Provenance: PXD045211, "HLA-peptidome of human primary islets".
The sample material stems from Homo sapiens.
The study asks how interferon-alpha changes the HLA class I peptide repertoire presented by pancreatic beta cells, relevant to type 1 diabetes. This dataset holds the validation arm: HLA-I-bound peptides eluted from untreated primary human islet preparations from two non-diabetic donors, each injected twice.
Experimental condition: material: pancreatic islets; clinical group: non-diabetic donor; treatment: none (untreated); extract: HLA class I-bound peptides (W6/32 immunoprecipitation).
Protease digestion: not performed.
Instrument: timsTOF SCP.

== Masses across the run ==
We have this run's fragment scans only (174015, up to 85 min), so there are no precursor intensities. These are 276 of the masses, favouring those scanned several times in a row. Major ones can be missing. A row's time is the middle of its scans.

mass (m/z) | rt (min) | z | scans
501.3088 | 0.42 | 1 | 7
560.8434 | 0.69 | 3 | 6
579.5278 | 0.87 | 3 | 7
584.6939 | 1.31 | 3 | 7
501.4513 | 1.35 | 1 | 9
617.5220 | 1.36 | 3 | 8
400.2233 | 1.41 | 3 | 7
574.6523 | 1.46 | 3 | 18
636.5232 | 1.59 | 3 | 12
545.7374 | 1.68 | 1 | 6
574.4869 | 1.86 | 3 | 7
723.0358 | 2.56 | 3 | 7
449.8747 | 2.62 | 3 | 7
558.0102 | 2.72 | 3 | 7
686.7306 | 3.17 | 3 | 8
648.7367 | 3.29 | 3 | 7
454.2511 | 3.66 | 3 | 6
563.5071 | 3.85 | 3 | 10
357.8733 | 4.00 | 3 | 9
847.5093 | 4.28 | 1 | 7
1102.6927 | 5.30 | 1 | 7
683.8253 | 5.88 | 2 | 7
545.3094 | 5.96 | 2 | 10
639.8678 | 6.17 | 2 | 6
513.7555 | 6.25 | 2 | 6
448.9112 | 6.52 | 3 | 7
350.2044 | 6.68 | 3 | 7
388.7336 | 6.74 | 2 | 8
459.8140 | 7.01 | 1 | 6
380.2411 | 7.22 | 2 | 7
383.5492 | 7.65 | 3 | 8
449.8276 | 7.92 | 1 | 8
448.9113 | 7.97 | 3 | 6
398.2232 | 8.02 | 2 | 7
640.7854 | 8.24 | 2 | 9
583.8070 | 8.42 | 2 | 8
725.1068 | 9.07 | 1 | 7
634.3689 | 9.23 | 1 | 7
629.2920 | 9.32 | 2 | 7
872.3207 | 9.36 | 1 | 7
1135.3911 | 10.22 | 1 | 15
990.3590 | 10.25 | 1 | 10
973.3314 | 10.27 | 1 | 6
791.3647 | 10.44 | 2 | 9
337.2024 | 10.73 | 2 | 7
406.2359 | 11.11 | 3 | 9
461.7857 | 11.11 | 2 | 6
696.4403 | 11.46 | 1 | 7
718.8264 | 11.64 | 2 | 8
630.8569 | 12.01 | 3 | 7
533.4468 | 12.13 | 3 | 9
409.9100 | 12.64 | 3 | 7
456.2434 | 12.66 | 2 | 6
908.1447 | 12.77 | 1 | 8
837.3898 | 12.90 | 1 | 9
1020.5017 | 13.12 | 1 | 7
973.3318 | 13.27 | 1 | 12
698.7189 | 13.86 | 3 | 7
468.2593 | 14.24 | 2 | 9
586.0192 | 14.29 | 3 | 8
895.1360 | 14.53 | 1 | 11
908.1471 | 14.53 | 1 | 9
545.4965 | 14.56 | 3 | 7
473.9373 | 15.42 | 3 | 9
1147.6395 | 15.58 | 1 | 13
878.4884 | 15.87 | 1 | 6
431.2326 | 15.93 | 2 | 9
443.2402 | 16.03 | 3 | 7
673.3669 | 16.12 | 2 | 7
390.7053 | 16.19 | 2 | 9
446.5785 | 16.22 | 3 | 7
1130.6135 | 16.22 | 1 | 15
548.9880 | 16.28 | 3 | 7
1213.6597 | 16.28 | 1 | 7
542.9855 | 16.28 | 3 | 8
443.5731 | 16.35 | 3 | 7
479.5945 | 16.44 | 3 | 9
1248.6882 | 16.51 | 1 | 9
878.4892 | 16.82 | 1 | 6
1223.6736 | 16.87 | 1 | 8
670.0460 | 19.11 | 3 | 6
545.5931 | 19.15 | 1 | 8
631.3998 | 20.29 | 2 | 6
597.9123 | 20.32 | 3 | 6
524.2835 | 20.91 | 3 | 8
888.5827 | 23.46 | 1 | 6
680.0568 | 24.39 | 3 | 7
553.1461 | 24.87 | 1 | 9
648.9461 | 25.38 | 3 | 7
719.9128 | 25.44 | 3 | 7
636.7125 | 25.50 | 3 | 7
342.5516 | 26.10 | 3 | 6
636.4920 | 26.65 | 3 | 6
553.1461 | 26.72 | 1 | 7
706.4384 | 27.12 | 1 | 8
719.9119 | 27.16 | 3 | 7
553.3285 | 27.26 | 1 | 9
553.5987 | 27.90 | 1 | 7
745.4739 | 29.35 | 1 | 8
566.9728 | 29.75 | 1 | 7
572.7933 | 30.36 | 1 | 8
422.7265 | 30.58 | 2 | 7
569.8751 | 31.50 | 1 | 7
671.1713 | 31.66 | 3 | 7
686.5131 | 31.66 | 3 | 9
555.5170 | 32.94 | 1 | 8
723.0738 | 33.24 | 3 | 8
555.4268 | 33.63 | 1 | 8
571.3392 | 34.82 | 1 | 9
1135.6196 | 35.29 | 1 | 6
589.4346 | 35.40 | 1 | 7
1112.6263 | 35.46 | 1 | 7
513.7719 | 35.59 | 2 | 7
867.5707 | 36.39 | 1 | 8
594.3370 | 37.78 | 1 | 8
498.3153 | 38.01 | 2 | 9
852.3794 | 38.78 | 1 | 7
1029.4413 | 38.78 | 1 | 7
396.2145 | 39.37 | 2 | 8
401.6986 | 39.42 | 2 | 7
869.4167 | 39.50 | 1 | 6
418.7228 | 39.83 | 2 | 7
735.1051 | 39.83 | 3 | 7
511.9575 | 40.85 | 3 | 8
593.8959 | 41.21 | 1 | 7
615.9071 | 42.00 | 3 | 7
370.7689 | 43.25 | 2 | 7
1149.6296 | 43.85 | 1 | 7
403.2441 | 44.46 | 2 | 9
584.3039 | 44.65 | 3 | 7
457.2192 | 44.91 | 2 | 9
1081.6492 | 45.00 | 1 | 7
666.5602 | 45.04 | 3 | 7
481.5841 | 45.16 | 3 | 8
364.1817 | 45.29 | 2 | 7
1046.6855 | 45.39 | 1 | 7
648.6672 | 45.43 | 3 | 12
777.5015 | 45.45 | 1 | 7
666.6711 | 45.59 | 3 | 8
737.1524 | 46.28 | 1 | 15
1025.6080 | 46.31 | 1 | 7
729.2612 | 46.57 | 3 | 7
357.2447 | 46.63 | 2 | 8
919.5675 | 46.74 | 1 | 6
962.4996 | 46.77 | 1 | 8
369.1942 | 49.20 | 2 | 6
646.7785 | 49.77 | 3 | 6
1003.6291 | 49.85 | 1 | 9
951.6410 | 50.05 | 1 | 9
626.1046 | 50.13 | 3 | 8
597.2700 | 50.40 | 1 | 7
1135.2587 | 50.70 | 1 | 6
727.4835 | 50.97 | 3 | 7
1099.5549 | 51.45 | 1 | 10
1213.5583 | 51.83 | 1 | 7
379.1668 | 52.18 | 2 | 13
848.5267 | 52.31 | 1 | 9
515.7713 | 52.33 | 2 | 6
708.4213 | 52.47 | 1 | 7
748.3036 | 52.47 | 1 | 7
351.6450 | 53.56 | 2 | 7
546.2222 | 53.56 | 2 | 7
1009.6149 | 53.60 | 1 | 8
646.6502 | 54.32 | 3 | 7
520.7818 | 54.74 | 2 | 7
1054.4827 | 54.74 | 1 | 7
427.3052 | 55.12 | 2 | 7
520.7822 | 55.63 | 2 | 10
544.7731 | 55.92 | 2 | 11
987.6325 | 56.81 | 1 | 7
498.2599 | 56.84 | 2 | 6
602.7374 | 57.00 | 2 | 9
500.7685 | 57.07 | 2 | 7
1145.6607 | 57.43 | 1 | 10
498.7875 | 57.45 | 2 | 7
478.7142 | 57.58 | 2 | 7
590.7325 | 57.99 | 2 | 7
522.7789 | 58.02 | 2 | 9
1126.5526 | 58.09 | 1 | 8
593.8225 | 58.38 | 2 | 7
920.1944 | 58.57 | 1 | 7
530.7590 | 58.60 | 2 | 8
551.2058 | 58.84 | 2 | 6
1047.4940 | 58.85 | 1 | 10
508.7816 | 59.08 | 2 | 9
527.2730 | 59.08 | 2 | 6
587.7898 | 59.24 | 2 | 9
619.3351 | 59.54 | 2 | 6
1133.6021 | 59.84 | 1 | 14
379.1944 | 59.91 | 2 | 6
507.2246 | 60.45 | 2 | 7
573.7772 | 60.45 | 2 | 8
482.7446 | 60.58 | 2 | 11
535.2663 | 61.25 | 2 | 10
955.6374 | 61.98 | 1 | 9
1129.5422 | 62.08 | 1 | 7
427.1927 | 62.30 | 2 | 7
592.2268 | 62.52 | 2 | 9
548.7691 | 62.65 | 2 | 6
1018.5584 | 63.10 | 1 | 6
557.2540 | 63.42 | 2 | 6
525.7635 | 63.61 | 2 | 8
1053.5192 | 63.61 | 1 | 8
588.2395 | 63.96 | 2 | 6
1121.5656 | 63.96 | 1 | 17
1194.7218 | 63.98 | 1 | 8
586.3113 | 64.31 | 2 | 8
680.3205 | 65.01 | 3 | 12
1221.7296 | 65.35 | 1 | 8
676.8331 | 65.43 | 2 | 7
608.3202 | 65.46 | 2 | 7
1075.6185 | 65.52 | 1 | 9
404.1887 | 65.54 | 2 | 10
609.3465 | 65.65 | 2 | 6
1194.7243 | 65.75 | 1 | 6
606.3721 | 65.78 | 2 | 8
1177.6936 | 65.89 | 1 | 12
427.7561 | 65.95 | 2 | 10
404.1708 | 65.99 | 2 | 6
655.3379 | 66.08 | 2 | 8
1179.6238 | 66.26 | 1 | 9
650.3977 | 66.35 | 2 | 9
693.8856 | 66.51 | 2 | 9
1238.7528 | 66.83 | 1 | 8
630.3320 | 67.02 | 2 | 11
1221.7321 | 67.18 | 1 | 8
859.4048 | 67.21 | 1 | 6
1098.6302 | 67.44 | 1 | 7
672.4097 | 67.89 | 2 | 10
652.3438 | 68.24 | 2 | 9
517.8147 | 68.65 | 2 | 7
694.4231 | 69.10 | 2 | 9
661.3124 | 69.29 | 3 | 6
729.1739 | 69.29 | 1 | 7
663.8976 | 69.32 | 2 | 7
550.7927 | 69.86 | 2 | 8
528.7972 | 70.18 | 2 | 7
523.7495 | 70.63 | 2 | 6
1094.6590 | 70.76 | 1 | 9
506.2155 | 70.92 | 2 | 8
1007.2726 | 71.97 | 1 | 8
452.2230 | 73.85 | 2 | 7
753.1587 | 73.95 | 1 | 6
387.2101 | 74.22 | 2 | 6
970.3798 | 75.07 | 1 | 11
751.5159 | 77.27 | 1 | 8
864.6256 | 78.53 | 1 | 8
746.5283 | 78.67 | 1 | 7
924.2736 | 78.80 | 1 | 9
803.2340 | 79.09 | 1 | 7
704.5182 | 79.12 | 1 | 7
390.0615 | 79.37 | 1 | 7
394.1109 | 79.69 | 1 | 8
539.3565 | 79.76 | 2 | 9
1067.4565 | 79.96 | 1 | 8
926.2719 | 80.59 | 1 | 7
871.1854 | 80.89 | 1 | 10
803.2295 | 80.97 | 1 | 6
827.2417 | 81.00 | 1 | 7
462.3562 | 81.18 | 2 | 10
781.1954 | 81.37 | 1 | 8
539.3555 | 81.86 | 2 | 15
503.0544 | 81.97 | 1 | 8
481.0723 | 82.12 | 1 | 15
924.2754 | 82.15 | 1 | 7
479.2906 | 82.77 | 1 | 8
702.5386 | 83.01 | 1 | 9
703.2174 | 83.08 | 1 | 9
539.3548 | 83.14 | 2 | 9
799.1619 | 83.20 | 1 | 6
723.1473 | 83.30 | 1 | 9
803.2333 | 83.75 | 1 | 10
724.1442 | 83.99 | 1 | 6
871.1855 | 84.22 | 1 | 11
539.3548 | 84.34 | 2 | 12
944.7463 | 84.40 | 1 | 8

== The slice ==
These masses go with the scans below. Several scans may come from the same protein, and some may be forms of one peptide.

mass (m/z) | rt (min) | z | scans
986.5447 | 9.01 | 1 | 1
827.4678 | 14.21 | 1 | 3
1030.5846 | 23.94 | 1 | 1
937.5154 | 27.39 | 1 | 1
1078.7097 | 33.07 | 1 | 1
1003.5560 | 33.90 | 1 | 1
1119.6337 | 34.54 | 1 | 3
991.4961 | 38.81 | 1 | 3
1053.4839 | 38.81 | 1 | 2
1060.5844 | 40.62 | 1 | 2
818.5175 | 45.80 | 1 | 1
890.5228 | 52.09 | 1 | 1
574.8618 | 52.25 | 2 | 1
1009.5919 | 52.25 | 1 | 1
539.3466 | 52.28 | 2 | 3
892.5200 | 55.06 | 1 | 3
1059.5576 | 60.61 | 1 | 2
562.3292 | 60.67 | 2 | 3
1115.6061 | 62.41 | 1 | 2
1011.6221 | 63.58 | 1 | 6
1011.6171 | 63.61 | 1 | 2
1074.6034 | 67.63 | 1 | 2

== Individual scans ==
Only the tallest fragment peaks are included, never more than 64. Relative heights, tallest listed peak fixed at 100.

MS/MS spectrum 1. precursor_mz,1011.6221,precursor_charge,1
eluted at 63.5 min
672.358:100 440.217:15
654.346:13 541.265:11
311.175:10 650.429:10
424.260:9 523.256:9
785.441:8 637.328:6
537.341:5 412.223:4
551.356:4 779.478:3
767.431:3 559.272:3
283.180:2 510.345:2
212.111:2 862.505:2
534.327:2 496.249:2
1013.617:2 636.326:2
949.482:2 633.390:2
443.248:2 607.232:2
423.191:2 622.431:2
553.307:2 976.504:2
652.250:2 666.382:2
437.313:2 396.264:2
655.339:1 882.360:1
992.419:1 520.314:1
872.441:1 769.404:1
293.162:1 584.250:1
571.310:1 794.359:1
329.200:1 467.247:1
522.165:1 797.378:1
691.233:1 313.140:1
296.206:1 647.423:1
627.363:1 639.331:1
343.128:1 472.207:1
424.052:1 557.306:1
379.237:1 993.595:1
Best match: ILIPNVETI
Probability correct: 99%
Other possibilities: nothing close
Marked peaks:
672.358 y6
785.441 y7
437.313 b4
551.356 b5
650.429 b6
443.248 y4-H2O
654.346 y6-H2O
767.431 y7-H2O
534.327 b5-NH3
862.505 b8-H2O
622.431 a6
993.595 p-H2O
311.175 internal PNV
424.260 internal IPNV
440.217 internal PNVE
541.265 internal PNVET
655.339 y6-H2O iso1

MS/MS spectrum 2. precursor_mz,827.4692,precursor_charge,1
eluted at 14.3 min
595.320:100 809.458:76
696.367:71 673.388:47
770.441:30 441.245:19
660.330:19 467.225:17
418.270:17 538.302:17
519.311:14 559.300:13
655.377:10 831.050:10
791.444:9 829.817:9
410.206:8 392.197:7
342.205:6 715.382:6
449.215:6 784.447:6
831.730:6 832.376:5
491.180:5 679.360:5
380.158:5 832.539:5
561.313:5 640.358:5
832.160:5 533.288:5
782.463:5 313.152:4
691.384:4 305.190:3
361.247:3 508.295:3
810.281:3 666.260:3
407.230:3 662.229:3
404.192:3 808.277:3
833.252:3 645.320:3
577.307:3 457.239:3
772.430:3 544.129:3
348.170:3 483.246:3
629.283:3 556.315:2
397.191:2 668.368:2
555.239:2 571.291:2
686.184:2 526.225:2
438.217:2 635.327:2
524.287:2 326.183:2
Best match: GPPGTGKTL
Probability correct: 75%
Other possibilities: GPPGTGKTI, 25%
Marked peaks under the best match:
361.247 y3
418.270 y4
519.311 y5
673.388 y7
770.441 y8
410.206 b5
467.225 b6
595.320 b7
696.367 b8
655.377 y7-H2O
392.197 b5-H2O
449.215 b6-H2O
577.307 b7-H2O
668.368 a8
809.458 p-H2O
313.152 internal PGTG
441.245 internal PGTGK
538.302 internal PPGTGK

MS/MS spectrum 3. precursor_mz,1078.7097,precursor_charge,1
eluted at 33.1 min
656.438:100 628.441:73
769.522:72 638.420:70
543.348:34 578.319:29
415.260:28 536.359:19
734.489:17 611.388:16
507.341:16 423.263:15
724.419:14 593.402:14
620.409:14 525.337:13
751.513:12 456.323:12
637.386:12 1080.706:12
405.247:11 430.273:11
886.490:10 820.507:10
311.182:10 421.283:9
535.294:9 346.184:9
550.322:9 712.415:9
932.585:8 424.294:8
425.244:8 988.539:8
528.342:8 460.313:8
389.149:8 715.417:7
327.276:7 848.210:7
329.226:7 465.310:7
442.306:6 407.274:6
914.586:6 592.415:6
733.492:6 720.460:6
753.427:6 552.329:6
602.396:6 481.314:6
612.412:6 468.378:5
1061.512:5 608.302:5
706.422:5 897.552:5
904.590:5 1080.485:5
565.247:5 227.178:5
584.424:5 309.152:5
Best match: KLISTLIYK
Probability correct: 99%
Other possibilities: nothing close
Marked peaks:
423.263 y3
637.386 y5
724.419 y6
442.306 b4
543.348 b5
656.438 b6
769.522 b7
932.585 b8
405.247 y3-H2O
706.422 y6-H2O
424.294 b4-H2O
525.337 b5-H2O
638.420 b6-H2O
751.513 b7-H2O
914.586 b8-H2O
327.276 a3
628.441 a6
904.590 a8
227.178 internal LI
415.260 internal LIST

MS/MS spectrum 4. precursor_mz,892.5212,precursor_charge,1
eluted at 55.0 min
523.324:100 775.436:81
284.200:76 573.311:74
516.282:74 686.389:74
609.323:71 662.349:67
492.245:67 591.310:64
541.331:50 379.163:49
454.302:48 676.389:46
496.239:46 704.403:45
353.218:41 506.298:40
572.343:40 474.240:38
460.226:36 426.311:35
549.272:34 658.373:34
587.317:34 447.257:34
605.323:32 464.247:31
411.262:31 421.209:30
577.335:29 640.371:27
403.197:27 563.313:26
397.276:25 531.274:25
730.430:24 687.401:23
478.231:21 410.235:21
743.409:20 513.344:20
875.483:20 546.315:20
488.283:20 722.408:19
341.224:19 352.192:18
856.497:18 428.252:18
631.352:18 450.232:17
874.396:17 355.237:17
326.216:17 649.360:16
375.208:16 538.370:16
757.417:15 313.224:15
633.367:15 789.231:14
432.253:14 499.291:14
Best match: AVLLGSYAV
Probability correct: 99%
Other possibilities: nothing close
Marked peaks:
352.192 y3
496.239 y5
609.323 y6
722.408 y7
284.200 b3
397.276 b4
454.302 b5
541.331 b6
704.403 b7
775.436 b8
421.209 y4-H2O
478.231 y5-H2O
591.310 y6-H2O
523.324 b6-H2O
686.389 b7-H2O
757.417 b8-H2O
426.311 a5
513.344 a6
875.483 p-NH3
379.163 internal GSYA
687.401 b7-H2O iso1

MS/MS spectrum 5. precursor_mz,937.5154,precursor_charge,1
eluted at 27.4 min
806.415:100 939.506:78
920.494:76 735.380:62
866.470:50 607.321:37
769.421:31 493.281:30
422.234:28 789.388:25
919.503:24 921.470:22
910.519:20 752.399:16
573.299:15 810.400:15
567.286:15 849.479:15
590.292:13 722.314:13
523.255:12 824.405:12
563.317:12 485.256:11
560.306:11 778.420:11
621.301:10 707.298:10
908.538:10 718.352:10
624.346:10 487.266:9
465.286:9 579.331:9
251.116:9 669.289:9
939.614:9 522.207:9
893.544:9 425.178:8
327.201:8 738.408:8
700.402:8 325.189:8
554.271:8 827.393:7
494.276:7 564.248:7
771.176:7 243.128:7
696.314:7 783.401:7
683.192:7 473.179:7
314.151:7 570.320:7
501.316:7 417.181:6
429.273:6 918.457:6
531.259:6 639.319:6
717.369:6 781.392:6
Best match: APPVQNQAL
Probability correct: 99%
Other possibilities: nothing close
Marked peaks:
573.299 y5
769.421 y7
866.470 y8
493.281 b5
607.321 b6
735.380 b7
806.415 b8
752.399 y7-NH3
590.292 b6-NH3
717.369 b7-H2O
718.352 b7-NH3
789.388 b8-NH3
465.286 a5
579.331 a6
778.420 a8
919.503 p-H2O
314.151 internal NQA
325.189 internal PVQ
422.234 internal PPVQ
567.286 internal PVQNQ
494.276 b5 iso1

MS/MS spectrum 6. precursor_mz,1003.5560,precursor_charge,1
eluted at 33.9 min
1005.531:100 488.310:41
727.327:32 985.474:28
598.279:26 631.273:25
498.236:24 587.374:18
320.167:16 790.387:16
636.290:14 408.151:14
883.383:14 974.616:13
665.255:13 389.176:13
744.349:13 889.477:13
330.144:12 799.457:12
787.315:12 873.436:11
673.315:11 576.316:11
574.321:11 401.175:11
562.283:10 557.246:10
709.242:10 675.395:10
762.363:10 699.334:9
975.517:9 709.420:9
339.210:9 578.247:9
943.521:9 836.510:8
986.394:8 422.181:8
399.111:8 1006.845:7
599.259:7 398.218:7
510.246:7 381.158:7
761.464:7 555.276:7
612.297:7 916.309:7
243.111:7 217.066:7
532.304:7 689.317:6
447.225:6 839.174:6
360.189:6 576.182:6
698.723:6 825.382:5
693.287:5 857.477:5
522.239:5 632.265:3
Best match: NQSSVDLKL
Probability correct: 99%
Other possibilities: nothing close
Marked peaks:
488.310 y4
587.374 y5
761.464 y7
889.477 y8
243.111 b2
330.144 b3
631.273 b6
744.349 b7
498.236 b5-H2O
727.327 b7-NH3

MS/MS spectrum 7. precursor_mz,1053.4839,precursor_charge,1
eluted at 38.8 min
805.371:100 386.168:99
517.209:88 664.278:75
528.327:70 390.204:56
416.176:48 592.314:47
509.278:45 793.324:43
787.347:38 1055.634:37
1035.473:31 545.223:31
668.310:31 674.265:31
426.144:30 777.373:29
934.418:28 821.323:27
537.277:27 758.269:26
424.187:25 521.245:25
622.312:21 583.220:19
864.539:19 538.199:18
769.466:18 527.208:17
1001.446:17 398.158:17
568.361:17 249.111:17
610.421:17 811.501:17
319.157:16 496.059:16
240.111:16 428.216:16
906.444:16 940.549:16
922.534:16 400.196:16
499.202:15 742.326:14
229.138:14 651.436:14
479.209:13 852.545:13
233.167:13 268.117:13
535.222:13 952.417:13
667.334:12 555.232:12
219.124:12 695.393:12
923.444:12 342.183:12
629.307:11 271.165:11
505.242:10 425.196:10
Best match: LFEFMHET
Probability correct: 99%
Other possibilities: nothing close
Marked peaks:
249.111 y2
386.168 y3
517.209 y4
664.278 y5
793.324 y6
390.204 b3
537.277 b4
668.310 b5
805.371 b6
934.418 b7
499.202 y4-H2O
233.167 a2
509.278 a4
777.373 a6
1035.473 p-H2O
416.176 internal FMH
424.187 internal FEF
545.223 internal EFMH
555.232 internal FEFM
425.196 internal FEF iso1

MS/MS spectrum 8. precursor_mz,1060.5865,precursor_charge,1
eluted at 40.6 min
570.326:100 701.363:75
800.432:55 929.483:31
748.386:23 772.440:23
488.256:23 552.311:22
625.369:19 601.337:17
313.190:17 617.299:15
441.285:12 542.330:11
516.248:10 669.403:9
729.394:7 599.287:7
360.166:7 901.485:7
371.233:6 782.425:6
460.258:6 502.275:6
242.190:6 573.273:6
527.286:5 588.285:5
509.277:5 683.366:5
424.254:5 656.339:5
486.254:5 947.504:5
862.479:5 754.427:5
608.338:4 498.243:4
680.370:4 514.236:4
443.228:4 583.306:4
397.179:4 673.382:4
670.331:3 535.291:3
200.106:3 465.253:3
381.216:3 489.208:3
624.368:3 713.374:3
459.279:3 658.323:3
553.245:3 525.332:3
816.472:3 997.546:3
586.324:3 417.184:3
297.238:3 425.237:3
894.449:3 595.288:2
Best match: AQIKEMVEL
Probability correct: 99%
Other possibilities: nothing close
Marked peaks:
748.386 y6
200.106 b2
313.190 b3
441.285 b4
570.326 b5
701.363 b6
800.432 b7
929.483 b8
424.254 b4-NH3
552.311 b5-H2O
683.366 b6-H2O
782.425 b7-H2O
542.330 a5
673.382 a6
772.440 a7
901.485 a8
242.190 internal IK
360.166 internal EMV
371.233 internal IKE
488.256 internal KEMV
489.208 internal EMVE
502.275 internal IKEM

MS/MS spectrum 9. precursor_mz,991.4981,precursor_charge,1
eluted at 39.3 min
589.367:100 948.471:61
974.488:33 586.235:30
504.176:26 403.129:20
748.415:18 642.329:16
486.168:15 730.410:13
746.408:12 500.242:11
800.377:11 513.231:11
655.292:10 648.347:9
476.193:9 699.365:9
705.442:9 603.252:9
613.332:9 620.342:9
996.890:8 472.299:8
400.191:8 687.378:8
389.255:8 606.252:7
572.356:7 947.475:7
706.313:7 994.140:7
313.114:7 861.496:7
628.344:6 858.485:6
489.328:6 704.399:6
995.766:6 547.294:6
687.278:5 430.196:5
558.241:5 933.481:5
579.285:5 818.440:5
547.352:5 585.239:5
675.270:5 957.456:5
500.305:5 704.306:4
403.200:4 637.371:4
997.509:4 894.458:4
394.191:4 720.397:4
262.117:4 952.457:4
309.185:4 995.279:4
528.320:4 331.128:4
Best match: (ac)-MNDTVTIR
Probability correct: 95%
Other possibilities: nothing close
Marked peaks:
389.255 y3
589.367 y5
704.399 y6
818.440 y7
403.129 b3
504.176 b4
603.252 b5
704.306 b6
572.356 y5-NH3
687.378 y6-NH3
486.168 b4-H2O
585.239 b5-H2O
586.235 b5-NH3
687.278 b6-NH3
800.377 b7-NH3
974.488 p-NH3
313.114 internal NDT-H2O
331.128 internal NDT
430.196 internal NDTV

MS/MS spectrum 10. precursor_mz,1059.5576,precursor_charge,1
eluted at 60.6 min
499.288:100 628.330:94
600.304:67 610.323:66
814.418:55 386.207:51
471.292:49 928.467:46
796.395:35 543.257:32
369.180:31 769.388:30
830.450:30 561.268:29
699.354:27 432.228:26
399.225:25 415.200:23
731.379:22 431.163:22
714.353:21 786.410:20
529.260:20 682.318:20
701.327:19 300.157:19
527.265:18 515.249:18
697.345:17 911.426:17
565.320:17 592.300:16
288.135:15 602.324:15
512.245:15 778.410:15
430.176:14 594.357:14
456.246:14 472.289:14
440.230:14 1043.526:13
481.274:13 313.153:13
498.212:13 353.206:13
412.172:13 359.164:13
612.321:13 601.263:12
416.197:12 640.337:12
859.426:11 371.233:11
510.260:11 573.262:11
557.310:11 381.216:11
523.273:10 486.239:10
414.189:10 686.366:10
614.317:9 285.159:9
Best match: TQVGIEWNL
Probability correct: 99%
Other possibilities: nothing close
Marked peaks:
432.228 y3
561.268 y4
731.379 y6
830.450 y7
386.207 b4
499.288 b5
628.330 b6
814.418 b7
928.467 b8
543.257 y4-H2O
714.353 y6-NH3
369.180 b4-NH3
610.323 b6-H2O
911.426 b8-NH3
471.292 a5
285.159 internal QVG
300.157 internal GIE
399.225 internal VGIE
412.172 internal EWN-H2O
430.176 internal EWN
486.239 internal GIEW
472.289 a5 iso1

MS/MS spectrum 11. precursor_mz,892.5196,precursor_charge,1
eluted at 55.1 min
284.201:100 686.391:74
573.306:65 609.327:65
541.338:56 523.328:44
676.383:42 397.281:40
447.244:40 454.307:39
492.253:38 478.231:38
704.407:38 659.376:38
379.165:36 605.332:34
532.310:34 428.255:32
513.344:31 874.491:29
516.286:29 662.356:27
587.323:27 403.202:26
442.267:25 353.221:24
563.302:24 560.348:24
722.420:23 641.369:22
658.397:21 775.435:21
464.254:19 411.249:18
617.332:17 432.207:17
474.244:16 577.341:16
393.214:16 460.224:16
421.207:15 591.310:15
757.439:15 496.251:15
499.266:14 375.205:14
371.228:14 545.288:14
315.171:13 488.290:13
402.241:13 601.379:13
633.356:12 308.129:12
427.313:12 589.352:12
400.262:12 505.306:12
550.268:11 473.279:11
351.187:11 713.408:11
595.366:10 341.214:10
Same precursor as scan 4 and at about the same time. The peaks in common include scan 4's b4, b5, b6, b7, b8, y5, y6 and y7.
Best match: AVLLGSYAV
Probability correct: 99%
Other possibilities: nothing close
Marked peaks:
496.251 y5
609.327 y6
722.420 y7
284.201 b3
397.281 b4
454.307 b5
541.338 b6
704.407 b7
775.435 b8
421.207 y4-H2O
478.231 y5-H2O
591.310 y6-H2O
523.328 b6-H2O
686.391 b7-H2O
757.439 b8-H2O
513.344 a6
874.491 p-H2O
308.129 internal GSY
371.228 internal LLGS
379.165 internal GSYA

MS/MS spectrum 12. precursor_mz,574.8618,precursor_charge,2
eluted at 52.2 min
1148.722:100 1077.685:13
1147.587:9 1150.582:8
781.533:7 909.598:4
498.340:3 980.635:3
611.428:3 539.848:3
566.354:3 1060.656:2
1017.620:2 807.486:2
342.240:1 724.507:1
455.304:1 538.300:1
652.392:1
Best match: APAQGLLRPIL
Probability correct: 99%
Other possibilities: nothing close
Marked peaks:
342.240 y3
498.340 y4
611.428 y5
724.507 y6
781.533 y7
909.598 y8
455.304 y8²⁺
980.635 y9
1077.685 y10
538.300 b6
807.486 b8
1017.620 b10
1060.656 y10-NH3
566.354 p-NH3²⁺
1148.722 p

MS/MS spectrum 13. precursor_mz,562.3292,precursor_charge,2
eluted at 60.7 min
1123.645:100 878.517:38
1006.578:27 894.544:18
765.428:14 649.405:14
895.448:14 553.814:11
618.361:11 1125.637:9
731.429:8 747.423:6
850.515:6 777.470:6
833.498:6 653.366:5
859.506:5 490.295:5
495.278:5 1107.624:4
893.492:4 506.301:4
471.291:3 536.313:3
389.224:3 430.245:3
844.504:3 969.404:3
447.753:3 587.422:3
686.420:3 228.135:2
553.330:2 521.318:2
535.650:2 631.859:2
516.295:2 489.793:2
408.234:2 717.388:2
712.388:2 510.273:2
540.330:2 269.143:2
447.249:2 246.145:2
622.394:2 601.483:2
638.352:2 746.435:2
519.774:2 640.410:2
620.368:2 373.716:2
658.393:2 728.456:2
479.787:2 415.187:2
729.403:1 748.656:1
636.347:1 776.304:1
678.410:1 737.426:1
Best match: TQKLFFLQV
Probability correct: 99%
Other possibilities: nothing close
Marked peaks:
246.145 y2
506.301 y4
653.366 y5
894.544 y7
471.291 b4
618.361 b5
765.428 b6
878.517 b7
1006.578 b8
228.135 y2-H2O
636.347 y5-NH3
747.423 b6-H2O
495.278 b8-NH3²⁺
737.426 a6
850.515 a7
553.330 p-H2O²⁺
553.814 p-NH3²⁺
1123.645 p
389.224 internal FLQ
408.234 internal LFF
521.318 internal LFFL

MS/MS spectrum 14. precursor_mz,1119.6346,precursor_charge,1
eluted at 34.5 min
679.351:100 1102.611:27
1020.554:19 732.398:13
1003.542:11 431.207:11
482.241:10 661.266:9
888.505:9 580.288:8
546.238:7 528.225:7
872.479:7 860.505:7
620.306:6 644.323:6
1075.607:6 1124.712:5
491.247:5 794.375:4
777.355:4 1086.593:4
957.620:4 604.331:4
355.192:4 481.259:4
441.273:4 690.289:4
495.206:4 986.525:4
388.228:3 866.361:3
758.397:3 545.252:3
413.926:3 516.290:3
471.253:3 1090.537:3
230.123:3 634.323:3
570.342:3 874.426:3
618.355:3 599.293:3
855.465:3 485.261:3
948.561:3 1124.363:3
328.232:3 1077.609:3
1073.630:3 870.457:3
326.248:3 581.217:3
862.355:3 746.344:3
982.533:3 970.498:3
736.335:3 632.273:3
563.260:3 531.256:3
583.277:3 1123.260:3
Best match: VLIDYQRNV
Probability correct: 99%
Other possibilities: nothing close
Marked peaks:
388.228 y3
516.290 y4
679.351 y5
794.375 y6
1020.554 y8
326.248 b3
441.273 b4
604.331 b5
732.398 b6
888.505 b7
777.355 y6-NH3
1003.542 y8-NH3
870.457 b7-H2O
860.505 a7
1102.611 p-NH3
563.260 internal DYQR

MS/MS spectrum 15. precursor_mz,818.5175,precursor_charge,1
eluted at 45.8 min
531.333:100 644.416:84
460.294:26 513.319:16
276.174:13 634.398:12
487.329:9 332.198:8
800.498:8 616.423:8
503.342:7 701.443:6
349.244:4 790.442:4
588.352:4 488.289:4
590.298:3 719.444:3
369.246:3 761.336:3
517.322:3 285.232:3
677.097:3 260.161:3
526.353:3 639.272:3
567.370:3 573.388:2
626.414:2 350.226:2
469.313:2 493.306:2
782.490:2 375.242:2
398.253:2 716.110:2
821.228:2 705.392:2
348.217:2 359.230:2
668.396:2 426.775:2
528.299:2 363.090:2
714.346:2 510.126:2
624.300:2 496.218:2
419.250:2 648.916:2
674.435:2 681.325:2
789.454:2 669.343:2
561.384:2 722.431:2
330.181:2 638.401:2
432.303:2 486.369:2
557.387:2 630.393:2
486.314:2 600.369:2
Best match: ALFKAIGV
Probability correct: 99%
Other possibilities: nothing close
Marked peaks:
359.230 y4
487.329 y5
634.398 y6
332.198 b3
460.294 b4
531.333 b5
644.416 b6
701.443 b7
513.319 b5-H2O
626.414 b6-H2O
432.303 a4
503.342 a5
616.423 a6
800.498 p-H2O
276.174 internal FK

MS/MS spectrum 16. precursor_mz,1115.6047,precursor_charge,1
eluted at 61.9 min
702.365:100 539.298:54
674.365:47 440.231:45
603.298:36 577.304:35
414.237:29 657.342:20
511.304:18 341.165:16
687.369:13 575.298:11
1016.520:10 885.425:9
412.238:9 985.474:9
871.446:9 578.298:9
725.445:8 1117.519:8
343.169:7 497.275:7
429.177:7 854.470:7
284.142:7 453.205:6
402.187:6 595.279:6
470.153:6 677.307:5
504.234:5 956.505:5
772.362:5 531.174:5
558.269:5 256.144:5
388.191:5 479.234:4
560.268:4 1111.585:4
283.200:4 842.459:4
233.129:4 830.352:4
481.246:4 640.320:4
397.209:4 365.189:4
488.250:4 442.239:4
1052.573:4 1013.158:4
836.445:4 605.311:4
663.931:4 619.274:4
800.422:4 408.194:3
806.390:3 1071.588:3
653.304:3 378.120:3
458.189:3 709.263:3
Best match: VPWGVYPANL
Probability correct: 90%
Other possibilities: nothing close
Marked peaks:
414.237 y4
577.304 y5
1016.520 y9
440.231 b4
539.298 b5
702.365 b6
560.268 y5-NH3
412.238 a4
511.304 a5
674.365 a6
256.144 internal PW-CO
284.142 internal PW
341.165 internal PWG
603.298 internal PWGVY
578.298 y5 iso1

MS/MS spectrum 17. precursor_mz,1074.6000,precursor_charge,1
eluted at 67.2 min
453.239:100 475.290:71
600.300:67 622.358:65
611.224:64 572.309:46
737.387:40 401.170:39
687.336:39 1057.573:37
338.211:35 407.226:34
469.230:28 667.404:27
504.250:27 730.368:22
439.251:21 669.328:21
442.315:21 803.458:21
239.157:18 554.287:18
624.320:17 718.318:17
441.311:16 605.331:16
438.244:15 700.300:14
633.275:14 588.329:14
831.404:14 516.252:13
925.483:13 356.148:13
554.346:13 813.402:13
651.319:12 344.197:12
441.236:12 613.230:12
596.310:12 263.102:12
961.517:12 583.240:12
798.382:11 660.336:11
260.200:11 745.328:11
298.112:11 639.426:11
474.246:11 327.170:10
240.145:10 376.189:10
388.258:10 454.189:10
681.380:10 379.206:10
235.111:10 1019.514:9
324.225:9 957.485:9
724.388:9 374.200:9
Best match: (pyro)-QLLDFSQKL
Probability correct: 99%
Other possibilities: nothing close
Marked peaks:
260.200 y2
388.258 y3
475.290 y4
622.358 y5
737.387 y6
338.211 b3
453.239 b4
600.300 b5
687.336 b6
605.331 y5-NH3
669.328 b6-H2O
798.382 b7-NH3
925.483 b8-H2O
572.309 a5
1057.573 p-NH3
344.197 internal SQK
376.189 internal LDF

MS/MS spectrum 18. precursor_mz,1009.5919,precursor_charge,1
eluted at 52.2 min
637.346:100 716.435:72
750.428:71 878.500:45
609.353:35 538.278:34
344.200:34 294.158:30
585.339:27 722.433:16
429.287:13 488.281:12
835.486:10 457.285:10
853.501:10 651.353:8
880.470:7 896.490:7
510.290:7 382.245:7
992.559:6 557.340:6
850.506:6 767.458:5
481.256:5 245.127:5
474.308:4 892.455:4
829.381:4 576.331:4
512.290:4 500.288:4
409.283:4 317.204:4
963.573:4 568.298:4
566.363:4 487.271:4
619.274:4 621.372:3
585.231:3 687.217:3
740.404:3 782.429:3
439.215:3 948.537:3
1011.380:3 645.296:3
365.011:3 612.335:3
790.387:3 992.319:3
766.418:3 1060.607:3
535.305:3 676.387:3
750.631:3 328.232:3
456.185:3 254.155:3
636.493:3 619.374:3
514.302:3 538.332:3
Best match: VGHPFVIQL
Probability correct: 99%
Other possibilities: nothing close
Marked peaks:
619.374 y5
716.435 y6
853.501 y7
294.158 b3
538.278 b5
637.346 b6
750.428 b7
878.500 b8
510.290 a5
609.353 a6
722.433 a7
850.506 a8
992.559 p-NH3
245.127 internal PF
344.200 internal PFV
439.215 internal GHPF
457.285 internal PFVI
481.256 internal HPFV
488.281 internal FVIQ
585.339 internal PFVIQ

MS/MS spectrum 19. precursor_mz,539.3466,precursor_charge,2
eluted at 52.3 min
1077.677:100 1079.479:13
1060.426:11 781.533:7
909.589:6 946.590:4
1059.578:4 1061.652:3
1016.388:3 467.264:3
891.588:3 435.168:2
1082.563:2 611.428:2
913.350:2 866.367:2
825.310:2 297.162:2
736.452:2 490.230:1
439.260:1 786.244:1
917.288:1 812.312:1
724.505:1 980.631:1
Against scan 12, the neutral mass is about 71.03 Da lighter. The peaks in common include that scan's y5, y6, y7, y8 and y9. Shifted by that mass: scan 12's b6 to 467.264 (b5 here), b8 to 736.452 (b7 here), b10 to 946.590 (b9 here).
Best match: PAQGLLRPIL
Probability correct: 90%
Other possibilities: nothing close
Marked peaks:
611.428 y5
724.505 y6
781.533 y7
909.589 y8
980.631 y9
467.264 b5
736.452 b7
946.590 b9
1077.677 p

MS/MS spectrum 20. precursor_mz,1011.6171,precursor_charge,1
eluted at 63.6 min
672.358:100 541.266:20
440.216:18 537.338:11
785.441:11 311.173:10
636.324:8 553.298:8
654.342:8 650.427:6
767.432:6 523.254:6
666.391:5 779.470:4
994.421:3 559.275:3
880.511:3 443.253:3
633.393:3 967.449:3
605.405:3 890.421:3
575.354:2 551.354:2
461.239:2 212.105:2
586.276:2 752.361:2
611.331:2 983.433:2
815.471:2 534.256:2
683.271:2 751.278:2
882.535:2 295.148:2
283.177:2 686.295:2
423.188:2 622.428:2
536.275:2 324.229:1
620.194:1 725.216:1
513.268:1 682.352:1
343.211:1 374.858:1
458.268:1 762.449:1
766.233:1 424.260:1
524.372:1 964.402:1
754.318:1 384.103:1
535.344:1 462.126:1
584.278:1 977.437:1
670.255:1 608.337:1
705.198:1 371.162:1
The same precursor as scan 1 and at about the same time. The peaks in common include that scan's b5, b6, y6 and y7.
Best match: ILIPNVETI
Probability correct: 99%
Other possibilities: nothing close
Marked peaks:
672.358 y6
785.441 y7
551.354 b5
650.427 b6
779.470 b7
880.511 b8
443.253 y4-H2O
654.342 y6-H2O
767.432 y7-H2O
633.393 b6-NH3
762.449 b7-NH3
622.428 a6
212.105 internal PN
311.173 internal PNV
324.229 internal LIP
424.260 internal IPNV
440.216 internal PNVE
541.266 internal PNVET

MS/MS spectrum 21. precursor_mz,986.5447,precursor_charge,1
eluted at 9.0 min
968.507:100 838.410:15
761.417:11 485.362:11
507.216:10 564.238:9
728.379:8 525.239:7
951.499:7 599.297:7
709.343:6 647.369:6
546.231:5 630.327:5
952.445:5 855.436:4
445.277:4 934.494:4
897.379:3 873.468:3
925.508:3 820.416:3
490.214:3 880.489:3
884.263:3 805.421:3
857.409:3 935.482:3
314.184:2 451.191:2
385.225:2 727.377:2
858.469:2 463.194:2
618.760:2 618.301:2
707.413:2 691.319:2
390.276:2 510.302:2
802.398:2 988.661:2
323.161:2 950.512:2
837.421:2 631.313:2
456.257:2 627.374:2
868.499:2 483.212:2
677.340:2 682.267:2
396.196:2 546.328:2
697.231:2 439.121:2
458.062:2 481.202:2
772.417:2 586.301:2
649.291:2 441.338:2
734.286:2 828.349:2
Best match: QPNTTGKQL
Probability correct: 99%
Other possibilities: nothing close
Marked peaks:
445.277 y4
546.328 y5
647.369 y6
761.417 y7
858.469 y8
727.377 b7
855.436 b8
525.239 b5-NH3
837.421 b8-H2O
838.410 b8-NH3
968.507 p-H2O
314.184 internal GKQ

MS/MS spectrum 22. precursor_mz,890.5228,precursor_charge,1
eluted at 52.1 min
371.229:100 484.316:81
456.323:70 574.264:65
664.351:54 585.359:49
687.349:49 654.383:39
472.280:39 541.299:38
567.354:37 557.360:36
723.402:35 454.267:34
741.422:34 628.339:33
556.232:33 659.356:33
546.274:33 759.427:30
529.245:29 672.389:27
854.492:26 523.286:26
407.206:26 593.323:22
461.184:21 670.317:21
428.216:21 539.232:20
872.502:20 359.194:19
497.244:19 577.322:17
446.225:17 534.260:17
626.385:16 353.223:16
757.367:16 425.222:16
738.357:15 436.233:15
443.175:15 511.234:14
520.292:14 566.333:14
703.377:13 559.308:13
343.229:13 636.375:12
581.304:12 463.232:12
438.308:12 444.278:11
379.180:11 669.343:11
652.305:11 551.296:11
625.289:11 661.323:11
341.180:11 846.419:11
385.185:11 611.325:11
Best match: ILSGITSSL
Probability correct: 90%
Other possibilities: nothing close
Marked peaks:
407.206 y4
520.292 y5
577.322 y6
664.351 y7
371.229 b4
484.316 b5
585.359 b6
672.389 b7
759.427 b8
559.308 y6-H2O
353.223 b4-H2O
567.354 b6-H2O
654.383 b7-H2O
741.422 b8-H2O
343.229 a4
456.323 a5
557.360 a6
872.502 p-H2O
359.194 internal SGIT

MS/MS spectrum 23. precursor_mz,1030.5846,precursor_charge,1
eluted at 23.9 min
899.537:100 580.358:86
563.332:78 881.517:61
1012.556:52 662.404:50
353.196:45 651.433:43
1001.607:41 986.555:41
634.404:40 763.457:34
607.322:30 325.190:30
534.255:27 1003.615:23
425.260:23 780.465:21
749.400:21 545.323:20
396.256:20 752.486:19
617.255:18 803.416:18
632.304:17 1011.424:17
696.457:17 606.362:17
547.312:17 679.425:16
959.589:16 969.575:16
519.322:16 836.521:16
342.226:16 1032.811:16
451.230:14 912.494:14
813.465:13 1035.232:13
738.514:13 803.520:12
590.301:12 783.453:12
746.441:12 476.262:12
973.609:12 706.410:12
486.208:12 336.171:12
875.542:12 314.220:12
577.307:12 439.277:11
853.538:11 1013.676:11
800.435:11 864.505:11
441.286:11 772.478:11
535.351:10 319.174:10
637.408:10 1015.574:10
Best match: PINVRVTTM
Probability correct: 99%
Other possibilities: nothing close
Marked peaks:
451.230 y4
607.322 y5
706.410 y6
325.190 b3
580.358 b5
679.425 b6
780.465 b7
881.517 b8
590.301 y5-NH3
803.416 y7-NH3
563.332 b5-NH3
662.404 b6-NH3
763.457 b7-NH3
864.505 b8-NH3
651.433 a6
752.486 a7
853.538 a8
1012.556 p-H2O

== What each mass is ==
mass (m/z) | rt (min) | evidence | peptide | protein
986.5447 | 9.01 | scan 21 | QPNTTGKQL | EZR (or a close relative)
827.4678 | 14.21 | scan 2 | GPPGTGKTL (I or L uncertain) | VCP (or a close relative)
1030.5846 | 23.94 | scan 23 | PINVRVTTM | EZR (or a close relative)
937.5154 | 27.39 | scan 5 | APPVQNQAL | TES
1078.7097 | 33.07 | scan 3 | KLISTLIYK | XPO1
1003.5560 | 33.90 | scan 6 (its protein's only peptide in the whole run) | NQSSVDLKL | NRDE2 (rests on one peptide)
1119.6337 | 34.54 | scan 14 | VLIDYQRNV | XPO1
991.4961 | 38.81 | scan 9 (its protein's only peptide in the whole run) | (ac)-MNDTVTIR | RPS24 (rests on one peptide)
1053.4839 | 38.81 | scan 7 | LFEFMHET | XPO1
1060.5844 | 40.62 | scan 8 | AQIKEMVEL | VCP
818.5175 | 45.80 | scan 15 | ALFKAIGV | VCP
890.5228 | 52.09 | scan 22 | ILSGITSSL | AQP1
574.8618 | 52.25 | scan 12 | APAQGLLRPIL | PRSS8
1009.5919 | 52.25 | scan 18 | VGHPFVIQL | XPO1
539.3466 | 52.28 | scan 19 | PAQGLLRPIL | PRSS8
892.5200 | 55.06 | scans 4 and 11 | AVLLGSYAV | EZR
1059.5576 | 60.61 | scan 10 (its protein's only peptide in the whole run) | TQVGIEWNL | COX7B (rests on one peptide)
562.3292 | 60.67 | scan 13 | TQKLFFLQV | EZR
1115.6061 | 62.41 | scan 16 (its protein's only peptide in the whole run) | VPWGVYPANL | PUM2 (rests on one peptide)
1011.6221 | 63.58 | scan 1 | ILIPNVETI | SLC38A10
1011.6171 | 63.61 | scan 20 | ILIPNVETI | SLC38A10
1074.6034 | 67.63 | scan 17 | (pyro)-QLLDFSQKL | XPO1

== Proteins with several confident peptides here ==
- Scans 2, 8 and 15: 3 peptides of Transitional endoplasmic reticulum ATPase (VCP, P55072). These scans cover residues 214-222, 228-235 and 245-253 of its 806 residues. 1 of the peptides could also come from a close relative.
- Scans 3, 7, 14, 17 and 18: 5 peptides of Exportin-1 (XPO1, O14980). These scans cover residues 15-23, 245-253, 569-576, 702-710 and 784-792 of its 1071 residues.
- Scans 4, 11, 13, 21 and 23: 4 peptides of Ezrin (EZR, P15311). These scans cover residues 4-12, 21-29, 98-106 and 122-130 of its 586 residues. 2 of the peptides could also come from a close relative.
- Scans 12 and 19: 2 peptides of Prostasin (PRSS8, Q16651). These scans cover residues 315-325 of its 343 residues.